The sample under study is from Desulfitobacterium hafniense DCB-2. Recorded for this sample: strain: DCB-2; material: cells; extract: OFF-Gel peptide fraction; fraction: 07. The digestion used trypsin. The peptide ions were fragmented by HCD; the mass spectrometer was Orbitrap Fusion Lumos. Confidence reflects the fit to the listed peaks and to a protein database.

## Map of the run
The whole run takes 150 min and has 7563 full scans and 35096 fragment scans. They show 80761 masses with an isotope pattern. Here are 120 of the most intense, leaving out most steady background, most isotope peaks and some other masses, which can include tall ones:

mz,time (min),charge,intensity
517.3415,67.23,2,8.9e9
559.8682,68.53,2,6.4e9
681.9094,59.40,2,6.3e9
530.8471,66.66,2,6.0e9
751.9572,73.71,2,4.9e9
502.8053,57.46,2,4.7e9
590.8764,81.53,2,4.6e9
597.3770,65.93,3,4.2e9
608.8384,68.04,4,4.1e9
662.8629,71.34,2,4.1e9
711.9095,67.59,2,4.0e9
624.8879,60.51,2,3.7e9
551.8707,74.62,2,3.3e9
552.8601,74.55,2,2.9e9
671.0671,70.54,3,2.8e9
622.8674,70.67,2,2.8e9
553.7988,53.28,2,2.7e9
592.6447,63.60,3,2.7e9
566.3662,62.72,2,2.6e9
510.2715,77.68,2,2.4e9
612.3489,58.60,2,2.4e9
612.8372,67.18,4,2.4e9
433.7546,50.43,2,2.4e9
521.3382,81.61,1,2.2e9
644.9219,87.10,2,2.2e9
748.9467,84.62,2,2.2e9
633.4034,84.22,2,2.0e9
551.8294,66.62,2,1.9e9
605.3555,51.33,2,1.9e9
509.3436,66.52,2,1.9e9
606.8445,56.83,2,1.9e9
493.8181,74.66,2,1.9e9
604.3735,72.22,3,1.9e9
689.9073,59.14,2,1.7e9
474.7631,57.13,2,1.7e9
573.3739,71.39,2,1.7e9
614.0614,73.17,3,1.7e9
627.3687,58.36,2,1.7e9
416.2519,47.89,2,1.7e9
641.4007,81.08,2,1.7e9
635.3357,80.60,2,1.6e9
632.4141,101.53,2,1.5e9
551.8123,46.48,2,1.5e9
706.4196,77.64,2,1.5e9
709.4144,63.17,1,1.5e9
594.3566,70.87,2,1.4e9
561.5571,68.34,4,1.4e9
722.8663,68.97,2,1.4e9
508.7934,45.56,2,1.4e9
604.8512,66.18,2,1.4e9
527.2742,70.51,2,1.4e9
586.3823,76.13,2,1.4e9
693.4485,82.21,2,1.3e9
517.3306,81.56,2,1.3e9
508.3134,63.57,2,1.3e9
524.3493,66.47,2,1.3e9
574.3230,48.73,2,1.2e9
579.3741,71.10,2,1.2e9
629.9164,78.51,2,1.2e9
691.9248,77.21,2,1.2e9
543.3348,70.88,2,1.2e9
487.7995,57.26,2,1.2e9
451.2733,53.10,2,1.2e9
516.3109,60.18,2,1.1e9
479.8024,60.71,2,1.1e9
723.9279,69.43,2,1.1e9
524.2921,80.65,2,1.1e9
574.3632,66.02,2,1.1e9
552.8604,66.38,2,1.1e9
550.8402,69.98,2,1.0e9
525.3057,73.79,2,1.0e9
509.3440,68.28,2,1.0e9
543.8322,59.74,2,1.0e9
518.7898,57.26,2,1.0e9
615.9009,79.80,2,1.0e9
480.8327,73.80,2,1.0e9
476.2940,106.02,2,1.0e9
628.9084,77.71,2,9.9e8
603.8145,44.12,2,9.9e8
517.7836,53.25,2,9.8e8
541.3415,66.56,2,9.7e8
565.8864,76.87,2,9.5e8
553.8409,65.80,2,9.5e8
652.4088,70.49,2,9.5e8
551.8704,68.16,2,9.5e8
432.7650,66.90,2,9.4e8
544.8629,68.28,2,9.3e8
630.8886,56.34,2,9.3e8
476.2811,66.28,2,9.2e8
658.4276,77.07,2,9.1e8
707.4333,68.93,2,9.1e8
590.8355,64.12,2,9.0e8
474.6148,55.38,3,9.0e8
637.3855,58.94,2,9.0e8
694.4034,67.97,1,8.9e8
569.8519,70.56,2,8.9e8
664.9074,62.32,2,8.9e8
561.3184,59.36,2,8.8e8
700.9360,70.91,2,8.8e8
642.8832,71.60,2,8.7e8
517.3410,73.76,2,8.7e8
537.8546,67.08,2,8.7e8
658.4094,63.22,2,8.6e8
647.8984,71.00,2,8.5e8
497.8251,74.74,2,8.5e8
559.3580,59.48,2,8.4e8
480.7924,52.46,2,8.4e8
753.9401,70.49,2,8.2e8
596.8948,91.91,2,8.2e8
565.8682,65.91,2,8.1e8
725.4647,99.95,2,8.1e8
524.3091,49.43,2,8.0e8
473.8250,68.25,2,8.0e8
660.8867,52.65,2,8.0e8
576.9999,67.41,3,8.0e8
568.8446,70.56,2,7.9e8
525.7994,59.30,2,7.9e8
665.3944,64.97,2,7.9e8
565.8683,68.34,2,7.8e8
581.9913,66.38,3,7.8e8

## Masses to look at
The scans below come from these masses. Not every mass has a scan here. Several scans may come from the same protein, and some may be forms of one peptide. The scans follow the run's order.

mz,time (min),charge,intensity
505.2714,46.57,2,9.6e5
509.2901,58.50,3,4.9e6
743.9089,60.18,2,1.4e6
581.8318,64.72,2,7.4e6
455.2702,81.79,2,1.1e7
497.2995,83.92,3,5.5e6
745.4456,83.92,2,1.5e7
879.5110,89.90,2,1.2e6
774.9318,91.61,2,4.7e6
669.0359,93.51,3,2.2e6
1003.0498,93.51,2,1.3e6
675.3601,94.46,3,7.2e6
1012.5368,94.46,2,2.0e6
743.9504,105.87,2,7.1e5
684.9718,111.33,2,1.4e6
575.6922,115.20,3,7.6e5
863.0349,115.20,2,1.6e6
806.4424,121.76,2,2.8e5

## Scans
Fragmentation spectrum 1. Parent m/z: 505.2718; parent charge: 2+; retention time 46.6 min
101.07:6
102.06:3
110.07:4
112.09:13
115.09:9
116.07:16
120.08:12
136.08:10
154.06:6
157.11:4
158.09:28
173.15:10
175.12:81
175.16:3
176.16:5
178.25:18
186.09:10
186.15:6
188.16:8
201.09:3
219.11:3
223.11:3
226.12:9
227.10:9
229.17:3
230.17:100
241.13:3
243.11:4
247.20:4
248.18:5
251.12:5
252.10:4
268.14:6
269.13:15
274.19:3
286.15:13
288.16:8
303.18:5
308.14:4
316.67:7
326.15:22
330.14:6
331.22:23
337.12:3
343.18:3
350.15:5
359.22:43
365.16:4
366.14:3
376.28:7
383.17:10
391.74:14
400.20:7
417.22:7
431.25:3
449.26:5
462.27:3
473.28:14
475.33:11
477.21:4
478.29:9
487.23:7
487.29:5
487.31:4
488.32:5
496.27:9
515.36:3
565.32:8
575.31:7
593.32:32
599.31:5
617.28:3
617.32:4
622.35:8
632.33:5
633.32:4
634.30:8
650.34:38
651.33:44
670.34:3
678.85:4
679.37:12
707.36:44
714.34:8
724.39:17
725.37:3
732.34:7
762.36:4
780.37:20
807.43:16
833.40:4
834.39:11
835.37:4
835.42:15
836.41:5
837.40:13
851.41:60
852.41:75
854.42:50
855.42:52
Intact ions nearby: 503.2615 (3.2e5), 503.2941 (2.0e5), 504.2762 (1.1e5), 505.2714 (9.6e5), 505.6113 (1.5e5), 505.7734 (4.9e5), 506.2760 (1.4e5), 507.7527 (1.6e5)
Proposed peptide: (+229.16)-EFSGGQR
Reliability: 95%
Also possible: -
Annotation: immonium Q 101.07, immonium E 102.06, immonium R-NH3 112.09, immonium F 120.08, y1-H2O 157.11, y1-NH3 158.09, y1 175.12, tag ion 230.17, internal GGQ 243.11, y2-NH3 286.15, y2 303.18, internal SGGQ 330.14, a1 331.22, y3-NH3 343.18, b1 359.22, y4-NH3 400.20, y4 417.22, a2 478.29, y5-NH3 487.23, prec-H2O 2+ 496.27, a3 565.32, b3-H2O 575.31, b3 593.32, a4 622.35, b4-H2O 632.33, y6-H2O 633.32, y6-NH3 634.30, b4 650.34, y6 651.33, a5 679.37, b5 707.36, a6 807.43, b6 835.42

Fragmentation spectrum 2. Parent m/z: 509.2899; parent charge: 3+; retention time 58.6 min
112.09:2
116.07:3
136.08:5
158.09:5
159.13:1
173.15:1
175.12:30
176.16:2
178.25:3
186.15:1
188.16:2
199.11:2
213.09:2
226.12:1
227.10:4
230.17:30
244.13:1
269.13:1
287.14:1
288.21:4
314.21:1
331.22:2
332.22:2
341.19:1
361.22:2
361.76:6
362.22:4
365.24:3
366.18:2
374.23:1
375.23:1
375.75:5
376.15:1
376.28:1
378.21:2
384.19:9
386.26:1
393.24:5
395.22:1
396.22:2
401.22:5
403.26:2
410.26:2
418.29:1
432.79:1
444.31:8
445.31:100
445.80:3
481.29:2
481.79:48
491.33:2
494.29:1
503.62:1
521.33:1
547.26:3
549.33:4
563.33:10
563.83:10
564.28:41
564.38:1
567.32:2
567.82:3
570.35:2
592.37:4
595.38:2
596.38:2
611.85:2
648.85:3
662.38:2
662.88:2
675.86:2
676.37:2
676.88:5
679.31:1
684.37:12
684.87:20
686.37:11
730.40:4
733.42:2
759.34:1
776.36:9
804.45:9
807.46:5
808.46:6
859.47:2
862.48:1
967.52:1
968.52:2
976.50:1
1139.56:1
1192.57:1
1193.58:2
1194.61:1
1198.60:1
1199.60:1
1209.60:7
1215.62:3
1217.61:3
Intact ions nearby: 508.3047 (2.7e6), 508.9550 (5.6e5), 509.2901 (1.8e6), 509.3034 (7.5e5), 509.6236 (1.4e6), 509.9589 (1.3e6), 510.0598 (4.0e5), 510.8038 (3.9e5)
Proposed peptide: (+229.16)-YK(+229.16)PDYPER
Reliability: 99%
Also possible: -
Annotation: immonium R-NH3 112.09, immonium Y 136.08, y1-NH3 158.09, y1 175.12, tag ion 230.17, y2-NH3 287.14, a1 365.24, b2 2+ 375.75, internal PDY 376.15, y3-NH3 384.19, b1 393.24, y3 401.22, b4 2+ 481.79, y4-NH3 547.26, b5 2+ 563.33, b5 2+ iso1 563.83, y4 564.28, y7 2+ 567.32, y7 2+ iso1 567.82, internal K(+229.16)PD 570.35, b6 2+ 611.85, b7 2+ 676.37, y5 679.31, internal K(+229.16)PDY 733.42, y6-NH3 759.34, y6 776.36

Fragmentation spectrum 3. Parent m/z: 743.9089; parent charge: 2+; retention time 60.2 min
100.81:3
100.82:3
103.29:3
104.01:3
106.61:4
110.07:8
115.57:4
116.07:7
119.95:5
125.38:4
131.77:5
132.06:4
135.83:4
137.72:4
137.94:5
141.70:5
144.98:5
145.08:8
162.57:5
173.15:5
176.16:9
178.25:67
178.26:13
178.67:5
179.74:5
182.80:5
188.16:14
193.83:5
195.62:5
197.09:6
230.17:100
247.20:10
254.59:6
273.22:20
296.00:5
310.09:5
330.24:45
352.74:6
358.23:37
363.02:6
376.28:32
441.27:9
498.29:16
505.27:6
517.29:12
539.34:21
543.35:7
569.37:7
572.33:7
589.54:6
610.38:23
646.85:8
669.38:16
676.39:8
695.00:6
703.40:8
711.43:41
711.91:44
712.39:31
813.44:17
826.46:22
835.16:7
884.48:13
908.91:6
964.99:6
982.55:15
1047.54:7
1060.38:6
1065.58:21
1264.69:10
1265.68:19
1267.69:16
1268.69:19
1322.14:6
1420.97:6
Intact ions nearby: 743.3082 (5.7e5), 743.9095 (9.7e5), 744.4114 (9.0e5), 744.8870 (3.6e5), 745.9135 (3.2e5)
Proposed peptide: (+229.16)-QM(+15.99)GVDTAYK(+229.16)
Reliability: 99%
Also possible: -
Annotation: tag ion 230.17, a1 330.24, b1 358.23, y1 376.28, b2-CH4SO 441.27, b3-CH4SO 498.29, b2 505.27, y2 539.34, y3 610.38, y4 711.43, prec-CH4SO 2+ 711.91, b5-CH4SO 712.39, b6-CH4SO 813.44, y5 826.46, b7-CH4SO 884.48, y7 982.55, b8-CH4SO 1047.54, y8-CH4SO 1065.58

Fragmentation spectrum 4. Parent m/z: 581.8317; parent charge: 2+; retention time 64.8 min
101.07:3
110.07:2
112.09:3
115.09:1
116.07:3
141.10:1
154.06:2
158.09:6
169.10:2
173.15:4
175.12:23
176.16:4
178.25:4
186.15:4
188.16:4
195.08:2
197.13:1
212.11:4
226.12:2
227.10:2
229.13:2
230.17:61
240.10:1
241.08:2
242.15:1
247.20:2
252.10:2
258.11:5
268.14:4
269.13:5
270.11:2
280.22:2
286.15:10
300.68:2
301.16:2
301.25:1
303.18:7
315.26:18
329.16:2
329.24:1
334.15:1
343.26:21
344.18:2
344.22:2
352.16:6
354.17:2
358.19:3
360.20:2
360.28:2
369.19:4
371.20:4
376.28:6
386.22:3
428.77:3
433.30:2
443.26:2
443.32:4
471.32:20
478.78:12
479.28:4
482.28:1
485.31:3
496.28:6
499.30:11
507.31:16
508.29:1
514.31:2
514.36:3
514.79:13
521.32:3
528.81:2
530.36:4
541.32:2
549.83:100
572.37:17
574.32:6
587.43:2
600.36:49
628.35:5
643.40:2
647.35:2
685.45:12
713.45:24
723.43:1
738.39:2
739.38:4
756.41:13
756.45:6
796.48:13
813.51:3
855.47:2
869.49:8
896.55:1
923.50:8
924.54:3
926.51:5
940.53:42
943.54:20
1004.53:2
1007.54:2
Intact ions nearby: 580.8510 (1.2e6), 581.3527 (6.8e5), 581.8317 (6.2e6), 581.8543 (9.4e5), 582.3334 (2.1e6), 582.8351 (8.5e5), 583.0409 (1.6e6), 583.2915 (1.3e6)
Proposed peptide: (+229.16)-IQELM(+15.99)QR
Reliability: 98%
Also possible: -
Annotation: immonium Q 101.07, immonium R-NH3 112.09, y1-NH3 158.09, y1 175.12, tag ion 230.17, y2-NH3 286.15, y2 303.18, a1 315.26, b1 343.26, internal QEL 371.20, y3-CH4SO 386.22, a2 443.32, b2 471.32, y4-CH4SO 499.30, prec-CH4SO 2+ 549.83, a3 572.37, b3 600.36, y5-CH4SO 628.35, a4 685.45, b4 713.45, y6-CH4SO 756.41, b5-CH4SO 796.48, b6-CH4SO 924.54

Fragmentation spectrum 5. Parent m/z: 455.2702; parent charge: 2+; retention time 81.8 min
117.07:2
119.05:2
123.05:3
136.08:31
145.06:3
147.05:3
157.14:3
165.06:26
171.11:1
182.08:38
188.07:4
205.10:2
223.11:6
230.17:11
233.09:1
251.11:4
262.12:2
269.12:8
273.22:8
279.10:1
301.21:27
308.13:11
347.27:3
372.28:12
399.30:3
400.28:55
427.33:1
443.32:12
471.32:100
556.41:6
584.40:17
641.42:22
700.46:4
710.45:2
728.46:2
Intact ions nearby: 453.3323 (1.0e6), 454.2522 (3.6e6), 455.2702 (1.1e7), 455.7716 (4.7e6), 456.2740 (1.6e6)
Proposed peptide: (+229.16)-AVALGSY
Reliability: 65%
Also possible: (+229.16)-AVALSGY [10%]
Annotation (first sequence): internal GS-CO 117.07, immonium Y 136.08, internal GS 145.06, internal VA 171.11, y1 182.08, tag ion 230.17, y2-H2O 251.11, y2 269.12, a1 273.22, b1 301.21, y3-H2O 308.13, a2 372.28, b2 400.28, a3 443.32, b3 471.32, a4 556.41, b4 584.40, b5 641.42, a6 700.46, b6-H2O 710.45, b6 728.46

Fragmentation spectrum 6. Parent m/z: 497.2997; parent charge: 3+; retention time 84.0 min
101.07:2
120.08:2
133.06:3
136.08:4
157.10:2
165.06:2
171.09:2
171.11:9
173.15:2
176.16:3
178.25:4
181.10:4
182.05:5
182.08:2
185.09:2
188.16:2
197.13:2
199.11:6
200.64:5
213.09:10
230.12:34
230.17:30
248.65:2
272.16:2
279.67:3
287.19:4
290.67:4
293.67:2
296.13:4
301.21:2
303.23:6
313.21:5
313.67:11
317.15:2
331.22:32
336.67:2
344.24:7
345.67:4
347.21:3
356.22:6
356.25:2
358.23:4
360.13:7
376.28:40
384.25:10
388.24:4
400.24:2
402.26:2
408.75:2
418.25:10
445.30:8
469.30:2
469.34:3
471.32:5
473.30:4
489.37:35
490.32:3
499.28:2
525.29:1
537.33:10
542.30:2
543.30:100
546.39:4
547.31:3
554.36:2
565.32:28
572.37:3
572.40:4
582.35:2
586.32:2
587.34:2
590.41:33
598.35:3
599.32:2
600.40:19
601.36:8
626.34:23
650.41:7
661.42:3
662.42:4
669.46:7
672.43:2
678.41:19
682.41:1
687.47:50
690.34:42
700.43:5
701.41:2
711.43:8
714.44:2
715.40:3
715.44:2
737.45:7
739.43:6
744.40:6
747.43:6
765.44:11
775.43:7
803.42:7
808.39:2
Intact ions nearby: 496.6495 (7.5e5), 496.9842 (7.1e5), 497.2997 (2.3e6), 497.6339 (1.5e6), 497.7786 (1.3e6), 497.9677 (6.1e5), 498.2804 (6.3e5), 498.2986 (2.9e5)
Proposed peptide: (+229.16)-TPDM(+15.99)LPTLK(+229.16)
Reliability: 99%
Also possible: -
Annotation: internal PT-CO 171.11, internal PT-H2O 181.10, internal PD-CO 185.09, internal PT 199.11, internal PD 213.09, tag ion 230.17, y3-NH3 2+ 287.19, a1 303.23, b1 331.22, y4 2+ 344.24, internal PDM(+15.99) 360.13, y1 376.28, y2 489.37, b3-H2O 525.29, b3 543.30, y3-H2O 572.40, y3 590.41, b4-CH4SO 626.34, y4-H2O 669.46, y4 687.47, b4 690.34, b5-CH4SO 739.43, a5 775.43, b5 803.42

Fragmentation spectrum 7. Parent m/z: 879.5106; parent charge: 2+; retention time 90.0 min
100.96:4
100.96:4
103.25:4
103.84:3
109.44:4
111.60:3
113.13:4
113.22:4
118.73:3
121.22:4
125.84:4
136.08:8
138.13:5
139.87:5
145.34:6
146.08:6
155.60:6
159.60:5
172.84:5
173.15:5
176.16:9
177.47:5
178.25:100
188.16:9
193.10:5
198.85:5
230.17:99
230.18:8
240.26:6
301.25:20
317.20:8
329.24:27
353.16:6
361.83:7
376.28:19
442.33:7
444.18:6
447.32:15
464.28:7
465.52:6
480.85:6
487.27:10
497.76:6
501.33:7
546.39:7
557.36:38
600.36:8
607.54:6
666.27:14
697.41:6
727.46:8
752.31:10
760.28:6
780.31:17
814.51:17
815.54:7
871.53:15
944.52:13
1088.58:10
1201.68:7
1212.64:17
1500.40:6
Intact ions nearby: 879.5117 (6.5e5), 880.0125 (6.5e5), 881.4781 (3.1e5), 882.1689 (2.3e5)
Proposed peptide: (+229.16)-VLDLGC(+57.02)GPGNVAK(+229.16)
Reliability: 99%
Also possible: -
Annotation: tag ion 230.17, a1 301.25, b1 329.24, y1 376.28, b2 442.33, y2 447.32, y3 546.39, b3 557.36, b5 727.46, y6 814.51, y7 871.53, b7 944.52, y9 1088.58, y10 1201.68, b10 1212.64

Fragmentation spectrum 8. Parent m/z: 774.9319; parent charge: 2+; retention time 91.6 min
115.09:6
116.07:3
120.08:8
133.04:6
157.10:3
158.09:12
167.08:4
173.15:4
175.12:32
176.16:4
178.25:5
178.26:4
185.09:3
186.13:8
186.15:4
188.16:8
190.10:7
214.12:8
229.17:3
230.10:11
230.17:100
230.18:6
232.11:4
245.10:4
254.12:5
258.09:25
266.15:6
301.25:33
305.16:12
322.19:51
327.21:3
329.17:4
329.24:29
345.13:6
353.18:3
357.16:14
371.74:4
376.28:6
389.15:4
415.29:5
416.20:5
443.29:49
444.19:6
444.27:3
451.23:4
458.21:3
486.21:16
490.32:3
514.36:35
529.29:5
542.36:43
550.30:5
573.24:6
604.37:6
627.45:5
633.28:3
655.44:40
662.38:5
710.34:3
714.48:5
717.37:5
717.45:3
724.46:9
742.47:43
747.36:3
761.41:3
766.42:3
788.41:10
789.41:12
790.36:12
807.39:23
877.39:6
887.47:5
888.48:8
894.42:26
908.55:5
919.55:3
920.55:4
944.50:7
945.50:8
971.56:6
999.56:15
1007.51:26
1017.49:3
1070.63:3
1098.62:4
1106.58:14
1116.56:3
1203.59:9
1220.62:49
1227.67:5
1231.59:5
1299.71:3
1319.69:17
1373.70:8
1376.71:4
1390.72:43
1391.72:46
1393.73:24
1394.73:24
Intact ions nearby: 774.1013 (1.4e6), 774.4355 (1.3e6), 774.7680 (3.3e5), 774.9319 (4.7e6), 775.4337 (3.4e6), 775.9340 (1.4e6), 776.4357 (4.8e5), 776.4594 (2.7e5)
Proposed peptide: (+229.16)-VNVISPC(+57.02)VEFR
Reliability: 99%
Also possible: -
Annotation: immonium F 120.08, immonium C(cam) 133.04, internal SP-CO 157.10, y1-NH3 158.09, internal SP-H2O 167.08, y1 175.12, internal SP 185.09, internal NV-CO 186.13, internal NV 214.12, internal PC(+57.02)-CO 230.10, tag ion 230.17, internal PC(+57.02) 258.09, a1 301.25, y2-NH3 305.16, y2 322.19, internal NVI 327.21, b1 329.24, internal SPC(+57.02) 345.13, internal PC(+57.02)V 357.16, internal C(+57.02)VE 389.15, a2 415.29, b2 443.29, internal SPC(+57.02)V 444.19, y3 451.23, internal ISPC(+57.02) 458.21, internal PC(+57.02)VE 486.21, a3 514.36, b3 542.36, y4 550.30, a4 627.45, internal PC(+57.02)VEF 633.28, b4 655.44, y5 710.34, a5 714.48, b5-H2O 724.46, b5 742.47, prec-NH3 2+ 766.42, y6-NH3 790.36, y6 807.39, y7-NH3 877.39, y7 894.42, a7 971.56, b7 999.56, y8 1007.51, a8 1070.63, b8 1098.62, y9 1106.58, y10-NH3 1203.59, y10 1220.62, b9 1227.67

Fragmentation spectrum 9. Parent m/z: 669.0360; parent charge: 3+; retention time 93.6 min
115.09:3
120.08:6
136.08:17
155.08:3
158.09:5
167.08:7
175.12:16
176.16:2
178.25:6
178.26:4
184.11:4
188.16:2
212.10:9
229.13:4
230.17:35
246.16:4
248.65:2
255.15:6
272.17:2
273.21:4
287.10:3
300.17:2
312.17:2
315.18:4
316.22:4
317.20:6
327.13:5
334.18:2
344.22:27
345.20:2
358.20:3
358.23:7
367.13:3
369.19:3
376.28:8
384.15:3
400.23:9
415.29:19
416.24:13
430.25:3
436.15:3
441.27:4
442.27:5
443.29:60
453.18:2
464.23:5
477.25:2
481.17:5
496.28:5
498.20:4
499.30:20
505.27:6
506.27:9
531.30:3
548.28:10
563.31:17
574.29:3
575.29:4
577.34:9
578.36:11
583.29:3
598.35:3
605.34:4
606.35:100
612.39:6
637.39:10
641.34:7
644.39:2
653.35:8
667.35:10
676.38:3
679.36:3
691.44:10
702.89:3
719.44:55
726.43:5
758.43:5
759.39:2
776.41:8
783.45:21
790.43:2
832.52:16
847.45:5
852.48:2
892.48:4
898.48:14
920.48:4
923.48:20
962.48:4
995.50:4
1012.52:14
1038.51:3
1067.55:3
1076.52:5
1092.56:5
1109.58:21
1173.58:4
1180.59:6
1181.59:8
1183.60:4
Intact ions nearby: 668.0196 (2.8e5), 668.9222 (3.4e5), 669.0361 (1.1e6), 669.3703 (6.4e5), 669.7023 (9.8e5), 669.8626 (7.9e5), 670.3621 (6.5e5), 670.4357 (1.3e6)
Proposed peptide: (+229.16)-NVYILPNN(+0.98)GNIVM(+15.99)AAR
Reliability: 98%
Also possible: -
Annotation: immonium Y 136.08, y1-NH3 158.09, y1 175.12, internal PN-CO 184.11, internal PN 212.10, y2-NH3 229.13, tag ion 230.17, y2 246.16, internal NN(+0.98)G 287.10, y3-NH3 300.17, a1 316.22, y3 317.20, internal PNN(+0.98) 327.13, b1 344.22, internal PNN(+0.98)G 384.15, y4-CH4SO 400.23, a2 415.29, b2 443.29, y4 464.23, internal PNN(+0.98)GN 498.20, y5-CH4SO 499.30, y5 563.31, a3 578.36, b3 606.35, y6-CH4SO 612.39, y6 676.38, a4 691.44, b4 719.44, y7-CH4SO 726.43, y8-CH4SO 783.45, y7 790.43, b5 832.52, y8 847.45, y9-CH4SO 898.48, y9 962.48, y10-CH4SO 1012.52, y10 1076.52, y11-CH4SO 1109.58, y11 1173.58

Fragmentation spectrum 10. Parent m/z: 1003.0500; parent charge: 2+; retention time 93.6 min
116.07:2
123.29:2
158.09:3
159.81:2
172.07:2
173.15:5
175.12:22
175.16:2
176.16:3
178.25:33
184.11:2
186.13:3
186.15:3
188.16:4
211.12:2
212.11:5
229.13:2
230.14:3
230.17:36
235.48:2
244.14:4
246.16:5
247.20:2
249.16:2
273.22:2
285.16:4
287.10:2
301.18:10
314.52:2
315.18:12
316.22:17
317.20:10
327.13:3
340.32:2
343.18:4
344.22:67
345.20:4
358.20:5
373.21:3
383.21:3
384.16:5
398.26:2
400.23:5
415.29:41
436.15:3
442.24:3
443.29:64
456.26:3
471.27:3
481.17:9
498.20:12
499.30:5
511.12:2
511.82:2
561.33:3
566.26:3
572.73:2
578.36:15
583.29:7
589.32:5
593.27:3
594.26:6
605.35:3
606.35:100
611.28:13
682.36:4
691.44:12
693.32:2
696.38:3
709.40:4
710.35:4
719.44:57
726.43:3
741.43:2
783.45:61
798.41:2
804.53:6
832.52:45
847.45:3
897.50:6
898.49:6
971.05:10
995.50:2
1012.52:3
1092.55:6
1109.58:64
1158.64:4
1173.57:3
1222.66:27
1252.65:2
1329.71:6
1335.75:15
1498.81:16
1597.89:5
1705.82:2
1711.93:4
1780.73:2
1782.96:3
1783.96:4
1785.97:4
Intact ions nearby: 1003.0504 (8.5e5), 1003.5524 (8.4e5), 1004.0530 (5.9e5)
The same neutral mass as scan 9, at another charge and at about the same time. The peaks in common include scan 9's b3, b4, b5, y1, y2, y3, y8 and y11.
Proposed peptide: (+229.16)-NVYILPNN(+0.98)GNIVM(+15.99)AAR
Reliability: 90%
Also possible: (+229.16)-NVYILPN(+0.98)NGNIVM(+15.99)AAR [5%]
Annotation (first sequence): y1-NH3 158.09, internal GN 172.07, y1 175.12, internal PN-CO 184.11, internal PN 212.11, y2-NH3 229.13, tag ion 230.17, y2 246.16, internal GNI 285.16, internal NN(+0.98)G 287.10, a1 316.22, y3 317.20, internal PNN(+0.98) 327.13, b1 344.22, internal PNN(+0.98)G 384.16, y4-CH4SO 400.23, a2 415.29, b2 443.29, internal PNN(+0.98)GN 498.20, y5-CH4SO 499.30, a3 578.36, b3-NH3 589.32, b3 606.35, internal PNN(+0.98)GNI 611.28, a4 691.44, b4 719.44, y7-CH4SO 726.43, y8-CH4SO 783.45, a5 804.53, b5 832.52, y8 847.45, y9-CH4SO 898.49, prec-CH4SO 2+ 971.05, y10-CH4SO 1012.52, y11-CH4SO 1109.58, b8 1158.64, y11 1173.57, y12-CH4SO 1222.66, b10 1329.71, y13-CH4SO 1335.75, y14-CH4SO 1498.81, y15-CH4SO 1597.89

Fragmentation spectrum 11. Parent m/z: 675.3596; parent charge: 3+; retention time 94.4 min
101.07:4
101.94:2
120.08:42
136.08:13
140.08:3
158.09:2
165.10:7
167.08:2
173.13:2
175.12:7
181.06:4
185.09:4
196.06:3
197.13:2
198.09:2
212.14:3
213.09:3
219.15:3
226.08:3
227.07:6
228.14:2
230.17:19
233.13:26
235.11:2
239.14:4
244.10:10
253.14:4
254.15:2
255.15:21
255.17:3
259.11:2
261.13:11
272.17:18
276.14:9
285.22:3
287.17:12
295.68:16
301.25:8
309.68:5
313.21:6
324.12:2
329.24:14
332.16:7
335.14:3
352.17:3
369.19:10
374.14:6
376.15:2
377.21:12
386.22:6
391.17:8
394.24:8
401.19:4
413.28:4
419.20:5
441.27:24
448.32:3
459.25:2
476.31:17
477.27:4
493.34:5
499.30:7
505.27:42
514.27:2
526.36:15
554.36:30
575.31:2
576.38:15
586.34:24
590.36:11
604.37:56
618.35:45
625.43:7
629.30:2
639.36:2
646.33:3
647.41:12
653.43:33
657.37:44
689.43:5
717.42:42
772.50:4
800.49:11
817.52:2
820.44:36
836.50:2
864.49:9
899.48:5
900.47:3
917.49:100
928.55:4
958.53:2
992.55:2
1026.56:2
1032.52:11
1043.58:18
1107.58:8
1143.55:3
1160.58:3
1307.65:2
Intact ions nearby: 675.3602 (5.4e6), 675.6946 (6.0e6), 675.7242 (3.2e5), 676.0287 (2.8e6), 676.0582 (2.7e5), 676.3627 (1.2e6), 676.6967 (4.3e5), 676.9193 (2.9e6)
Proposed peptide: (+229.16)-M(+15.99)QIVFQDPYASLNPR
Reliability: 99%
Also possible: -
Annotation: immonium Q 101.07, immonium F 120.08, immonium Y 136.08, y1-NH3 158.09, y1 175.12, internal DP-CO 185.09, internal DP 213.09, internal LN 228.14, tag ion 230.17, internal PY-CO 233.13, internal YA 235.11, internal QD 244.10, y2-NH3 255.15, internal PY 261.13, y2 272.17, internal FQ 276.14, internal PYA 332.16, y3-NH3 369.19, internal DPY 376.15, b1 377.21, y3 386.22, internal FQD 391.17, internal PYAS 419.20, b2-CH4SO 441.27, y8 2+ 459.25, a2 477.27, y4 499.30, b2 505.27, b3-CH4SO 554.36, y5 586.34, a3 590.36, b3 618.35, y6-H2O 639.36, internal PYASLN 646.33, b4-CH4SO 653.43, y6 657.37, a4 689.43, b4 717.42, b5-CH4SO 800.49, y7 820.44, a5 836.50, b5 864.49, y8-H2O 899.48, y8-NH3 900.47, y8 917.49, b6-CH4SO 928.55, b6 992.55, y9 1032.52, b7-CH4SO 1043.58, b7 1107.58, y10-NH3 1143.55, y10 1160.58, y11 1307.65

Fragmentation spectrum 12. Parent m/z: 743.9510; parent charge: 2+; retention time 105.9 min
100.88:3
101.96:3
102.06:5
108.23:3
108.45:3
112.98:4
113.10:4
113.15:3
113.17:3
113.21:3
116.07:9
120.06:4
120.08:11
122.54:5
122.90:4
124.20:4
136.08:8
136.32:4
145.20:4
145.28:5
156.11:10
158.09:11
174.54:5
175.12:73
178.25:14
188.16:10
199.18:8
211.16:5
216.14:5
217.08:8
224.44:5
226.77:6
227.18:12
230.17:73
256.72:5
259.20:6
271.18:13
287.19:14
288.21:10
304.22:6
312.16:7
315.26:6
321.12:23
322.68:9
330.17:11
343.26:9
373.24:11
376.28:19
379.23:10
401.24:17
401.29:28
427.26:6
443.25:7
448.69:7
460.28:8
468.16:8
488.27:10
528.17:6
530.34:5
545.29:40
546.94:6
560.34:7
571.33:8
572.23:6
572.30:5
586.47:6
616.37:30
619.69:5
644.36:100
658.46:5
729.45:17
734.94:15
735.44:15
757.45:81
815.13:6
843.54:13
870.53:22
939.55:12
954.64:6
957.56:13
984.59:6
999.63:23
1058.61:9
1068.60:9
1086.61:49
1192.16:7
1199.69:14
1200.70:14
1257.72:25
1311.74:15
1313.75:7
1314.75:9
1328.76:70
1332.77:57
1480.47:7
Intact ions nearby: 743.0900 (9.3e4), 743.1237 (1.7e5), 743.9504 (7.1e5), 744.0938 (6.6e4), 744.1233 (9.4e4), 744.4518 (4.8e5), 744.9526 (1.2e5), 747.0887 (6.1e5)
Proposed peptide: (+229.16)-GNSGVILSQ(+0.98)LLR
Reliability: 99%
Also possible: -
Annotation: y1-NH3 158.09, y1 175.12, internal IL-CO 199.18, internal SQ(+0.98) 217.08, internal IL 227.18, tag ion 230.17, a1 259.20, y2-NH3 271.18, b1 287.19, y2 288.21, internal LSQ(+0.98)-H2O 312.16, internal LSQ(+0.98) 330.17, a2 373.24, b2 401.24, y3 401.29, internal ILSQ(+0.98) 443.25, a3 460.28, b3 488.27, y4 530.34, b4 545.29, a5 616.37, b5 644.36, a6 729.45, prec-H2O 2+ 734.94, prec-NH3 2+ 735.44, b6 757.45, y7 843.54, b7 870.53, b8-H2O 939.55, b8 957.56, y9 999.63, a9 1058.61, b9-H2O 1068.60, b9 1086.61, b10 1199.69, y11 1200.70

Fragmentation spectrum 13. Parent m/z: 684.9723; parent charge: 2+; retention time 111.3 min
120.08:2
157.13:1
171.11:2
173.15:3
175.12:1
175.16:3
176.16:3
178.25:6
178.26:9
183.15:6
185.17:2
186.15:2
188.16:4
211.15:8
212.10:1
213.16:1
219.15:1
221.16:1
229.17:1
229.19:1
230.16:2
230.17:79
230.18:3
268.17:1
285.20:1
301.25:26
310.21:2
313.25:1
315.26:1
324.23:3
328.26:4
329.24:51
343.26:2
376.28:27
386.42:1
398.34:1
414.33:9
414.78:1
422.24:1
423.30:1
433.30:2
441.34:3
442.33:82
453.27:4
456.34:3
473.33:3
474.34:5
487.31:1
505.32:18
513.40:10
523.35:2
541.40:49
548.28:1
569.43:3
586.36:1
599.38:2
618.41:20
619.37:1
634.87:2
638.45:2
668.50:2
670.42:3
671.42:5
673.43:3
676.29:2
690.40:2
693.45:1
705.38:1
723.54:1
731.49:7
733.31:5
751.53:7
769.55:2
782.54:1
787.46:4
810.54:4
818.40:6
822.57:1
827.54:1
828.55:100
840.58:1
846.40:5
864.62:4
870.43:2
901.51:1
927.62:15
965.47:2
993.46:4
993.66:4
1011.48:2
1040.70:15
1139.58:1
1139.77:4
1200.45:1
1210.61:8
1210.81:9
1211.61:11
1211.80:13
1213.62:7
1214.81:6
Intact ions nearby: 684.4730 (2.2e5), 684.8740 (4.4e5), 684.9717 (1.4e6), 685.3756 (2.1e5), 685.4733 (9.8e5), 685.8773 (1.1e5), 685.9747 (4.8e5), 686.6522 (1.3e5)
Proposed peptide: (+229.16)-VLVPLLEK(+229.16)
Reliability: 99%
Also possible: -
Annotation: internal PL-CO 183.15, internal LV-CO 185.17, internal PL 211.15, internal LV 213.16, tag ion 230.17, a1 301.25, internal LVP 310.21, internal PLL 324.23, b1 329.24, y1 376.28, a2 414.33, y5 2+ 414.78, internal LVPL 423.30, b2 442.33, internal PLLE 453.27, y2-H2O 487.31, y2 505.32, a3 513.40, b3 541.40, y3 618.41, b4 638.45, a5 723.54, y4 731.49, b5 751.53, y5-H2O 810.54, y5 828.55, b6 864.62, y6 927.62, b7 993.66, y7 1040.70

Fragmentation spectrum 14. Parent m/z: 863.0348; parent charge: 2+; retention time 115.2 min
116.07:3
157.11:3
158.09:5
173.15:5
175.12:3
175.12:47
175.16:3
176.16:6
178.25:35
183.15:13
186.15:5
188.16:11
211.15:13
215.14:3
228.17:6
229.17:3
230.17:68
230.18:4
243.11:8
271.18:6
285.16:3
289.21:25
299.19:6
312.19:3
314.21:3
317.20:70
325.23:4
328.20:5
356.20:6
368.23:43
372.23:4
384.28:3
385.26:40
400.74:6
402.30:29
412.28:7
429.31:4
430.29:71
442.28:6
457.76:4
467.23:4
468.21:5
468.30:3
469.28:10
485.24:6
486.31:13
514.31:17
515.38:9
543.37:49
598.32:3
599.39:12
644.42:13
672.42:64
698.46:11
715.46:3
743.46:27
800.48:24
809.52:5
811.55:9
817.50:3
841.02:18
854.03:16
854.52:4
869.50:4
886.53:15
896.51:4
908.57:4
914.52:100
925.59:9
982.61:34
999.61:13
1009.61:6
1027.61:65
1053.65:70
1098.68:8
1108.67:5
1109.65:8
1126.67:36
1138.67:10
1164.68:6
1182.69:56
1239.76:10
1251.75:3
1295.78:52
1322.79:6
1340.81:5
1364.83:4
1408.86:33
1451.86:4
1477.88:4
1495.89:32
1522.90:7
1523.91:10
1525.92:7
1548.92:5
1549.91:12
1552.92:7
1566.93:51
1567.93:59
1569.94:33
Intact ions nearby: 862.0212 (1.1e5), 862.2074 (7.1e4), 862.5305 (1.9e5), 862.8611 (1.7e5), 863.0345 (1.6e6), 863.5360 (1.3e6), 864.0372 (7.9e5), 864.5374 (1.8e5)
Proposed peptide: (+229.16)-SLLEAGNLVLTPLR
Reliability: 99%
Also possible: -
Annotation: y1-H2O 157.11, y1-NH3 158.09, y1 175.12, internal PL-CO 183.15, internal PL 211.15, internal LT 215.14, tag ion 230.17, internal AGN 243.11, y2-NH3 271.18, internal GNL 285.16, a1 289.21, internal LTP 312.19, internal VLT 314.21, b1 317.20, internal AGNL 356.20, y3-NH3 368.23, y3 385.26, a2 402.30, b2-H2O 412.28, b2 430.29, y4-H2O 468.30, y4-NH3 469.28, y4 486.31, a3 515.38, b3 543.37, y5 599.39, a4 644.42, b4 672.42, y6 698.46, a5 715.46, b5 743.46, b6 800.48, y7 811.55, prec-H2O 2+ 854.03, prec-NH3 2+ 854.52, a7 886.53, b7-H2O 896.51, y8-NH3 908.57, b7 914.52, y8 925.59, y9 982.61, a8 999.61, b8 1027.61, y10 1053.65, a9 1098.68, b9-H2O 1108.67, b9-NH3 1109.65, b9 1126.67, y11-H2O 1164.68, y11 1182.69, b10 1239.76, y12 1295.78, b11-H2O 1322.79, b11 1340.81, y13 1408.86

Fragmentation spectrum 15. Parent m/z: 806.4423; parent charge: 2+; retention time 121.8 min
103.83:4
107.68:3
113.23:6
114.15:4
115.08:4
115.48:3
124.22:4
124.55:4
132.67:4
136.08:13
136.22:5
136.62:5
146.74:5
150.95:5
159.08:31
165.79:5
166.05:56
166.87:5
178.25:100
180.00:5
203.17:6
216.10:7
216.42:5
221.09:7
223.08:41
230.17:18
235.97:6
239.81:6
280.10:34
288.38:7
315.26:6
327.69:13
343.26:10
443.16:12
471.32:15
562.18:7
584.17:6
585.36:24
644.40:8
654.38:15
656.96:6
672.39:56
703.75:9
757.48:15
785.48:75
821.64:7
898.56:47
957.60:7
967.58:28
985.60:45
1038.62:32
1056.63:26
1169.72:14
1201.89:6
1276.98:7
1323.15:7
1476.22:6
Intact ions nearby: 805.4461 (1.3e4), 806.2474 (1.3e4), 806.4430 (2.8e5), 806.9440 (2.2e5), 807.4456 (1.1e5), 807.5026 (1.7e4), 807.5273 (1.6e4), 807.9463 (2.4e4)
Proposed peptide: (+229.16)-LGANSLLSAIYGGM(+15.99)
Reliability: 99%
Also possible: -
Annotation: immonium Y 136.08, y2-CH4SO 159.08, y1 166.05, y3-CH4SO 216.10, internal YG 221.09, y2 223.08, tag ion 230.17, y3 280.10, a1 315.26, b1 343.26, y4 443.16, b3 471.32, b4 585.36, a5 644.40, b5-H2O 654.38, b5 672.39, a6 757.48, b6 785.48, b7 898.56, a8 957.60, b8-H2O 967.58, b8 985.60, b9-H2O 1038.62, b9 1056.63, b10 1169.72

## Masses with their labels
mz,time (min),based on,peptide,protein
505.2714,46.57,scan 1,(+229.16)-EFSGGQR,"Oligopeptide/dipeptide ABC transporter, ATPase subunit (B8FZX9)"
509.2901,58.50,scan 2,(+229.16)-YK(+229.16)PDYPER,succinate dehydrogenase (B8FW22)
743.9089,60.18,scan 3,(+229.16)-QM(+15.99)GVDTAYK(+229.16),Dak phosphatase (B8FS65)
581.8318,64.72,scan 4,(+229.16)-IQELM(+15.99)QR,succinate dehydrogenase (B8FW22)
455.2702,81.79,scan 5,(+229.16)-AVALGSY (uncertain),-
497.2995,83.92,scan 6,(+229.16)-TPDM(+15.99)LPTLK(+229.16),Dak phosphatase (B8FS65)
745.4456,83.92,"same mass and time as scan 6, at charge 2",(+229.16)-TPDM(+15.99)LPTLK(+229.16),Dak phosphatase (B8FS65)
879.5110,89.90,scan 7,(+229.16)-VLDLGC(+57.02)GPGNVAK(+229.16),Methyltransferase type 11 (B8FYF4)
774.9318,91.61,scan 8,(+229.16)-VNVISPC(+57.02)VEFR,Methyltransferase type 11 (B8FYF4)
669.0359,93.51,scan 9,(+229.16)-NVYILPNN(+0.98)GNIVM(+15.99)AAR,Dak phosphatase (B8FS65)
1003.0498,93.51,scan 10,(+229.16)-NVYILPNN(+0.98)GNIVM(+15.99)AAR (site uncertain),Dak phosphatase (B8FS65)
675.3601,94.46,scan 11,(+229.16)-M(+15.99)QIVFQDPYASLNPR,"Oligopeptide/dipeptide ABC transporter, ATPase subunit (B8FZX9)"
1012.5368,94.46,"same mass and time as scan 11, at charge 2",(+229.16)-M(+15.99)QIVFQDPYASLNPR,"Oligopeptide/dipeptide ABC transporter, ATPase subunit (B8FZX9)"
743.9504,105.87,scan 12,(+229.16)-GNSGVILSQ(+0.98)LLR,Dak phosphatase (B8FS65)
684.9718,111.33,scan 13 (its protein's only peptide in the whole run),(+229.16)-VLVPLLEK(+229.16),Methyltransferase type 11 (B8FWG3) (rests on one peptide)
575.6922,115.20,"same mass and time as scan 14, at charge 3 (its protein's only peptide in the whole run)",(+229.16)-SLLEAGNLVLTPLR,cobD (rests on one peptide)
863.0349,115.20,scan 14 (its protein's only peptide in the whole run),(+229.16)-SLLEAGNLVLTPLR,cobD (rests on one peptide)
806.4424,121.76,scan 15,(+229.16)-LGANSLLSAIYGGM(+15.99),succinate dehydrogenase (B8FW22)

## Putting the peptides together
- Scans 1 and 11: 2 peptides of Oligopeptide/dipeptide ABC transporter, ATPase subunit (Dhaf_3017, B8FZX9). These scans cover residues 93-107 and 154-160 of its 326 residues.
- Scans 2, 4 and 15: 3 peptides of succinate dehydrogenase (Dhaf_0744, B8FW22). These scans cover residues 384-397, 476-482 and 530-537 of its 578 residues.
- Scans 3, 6, 9, 10 and 12: 4 peptides of Dak phosphatase (Dhaf_3837, B8FS65). These scans cover residues 85-96, 118-126, 175-183 and 392-407 of its 560 residues.
- Scans 7 and 8: 2 peptides of Methyltransferase type 11 (Dhaf_0981, B8FYF4). These scans cover residues 45-57 and 83-93 of its 221 residues.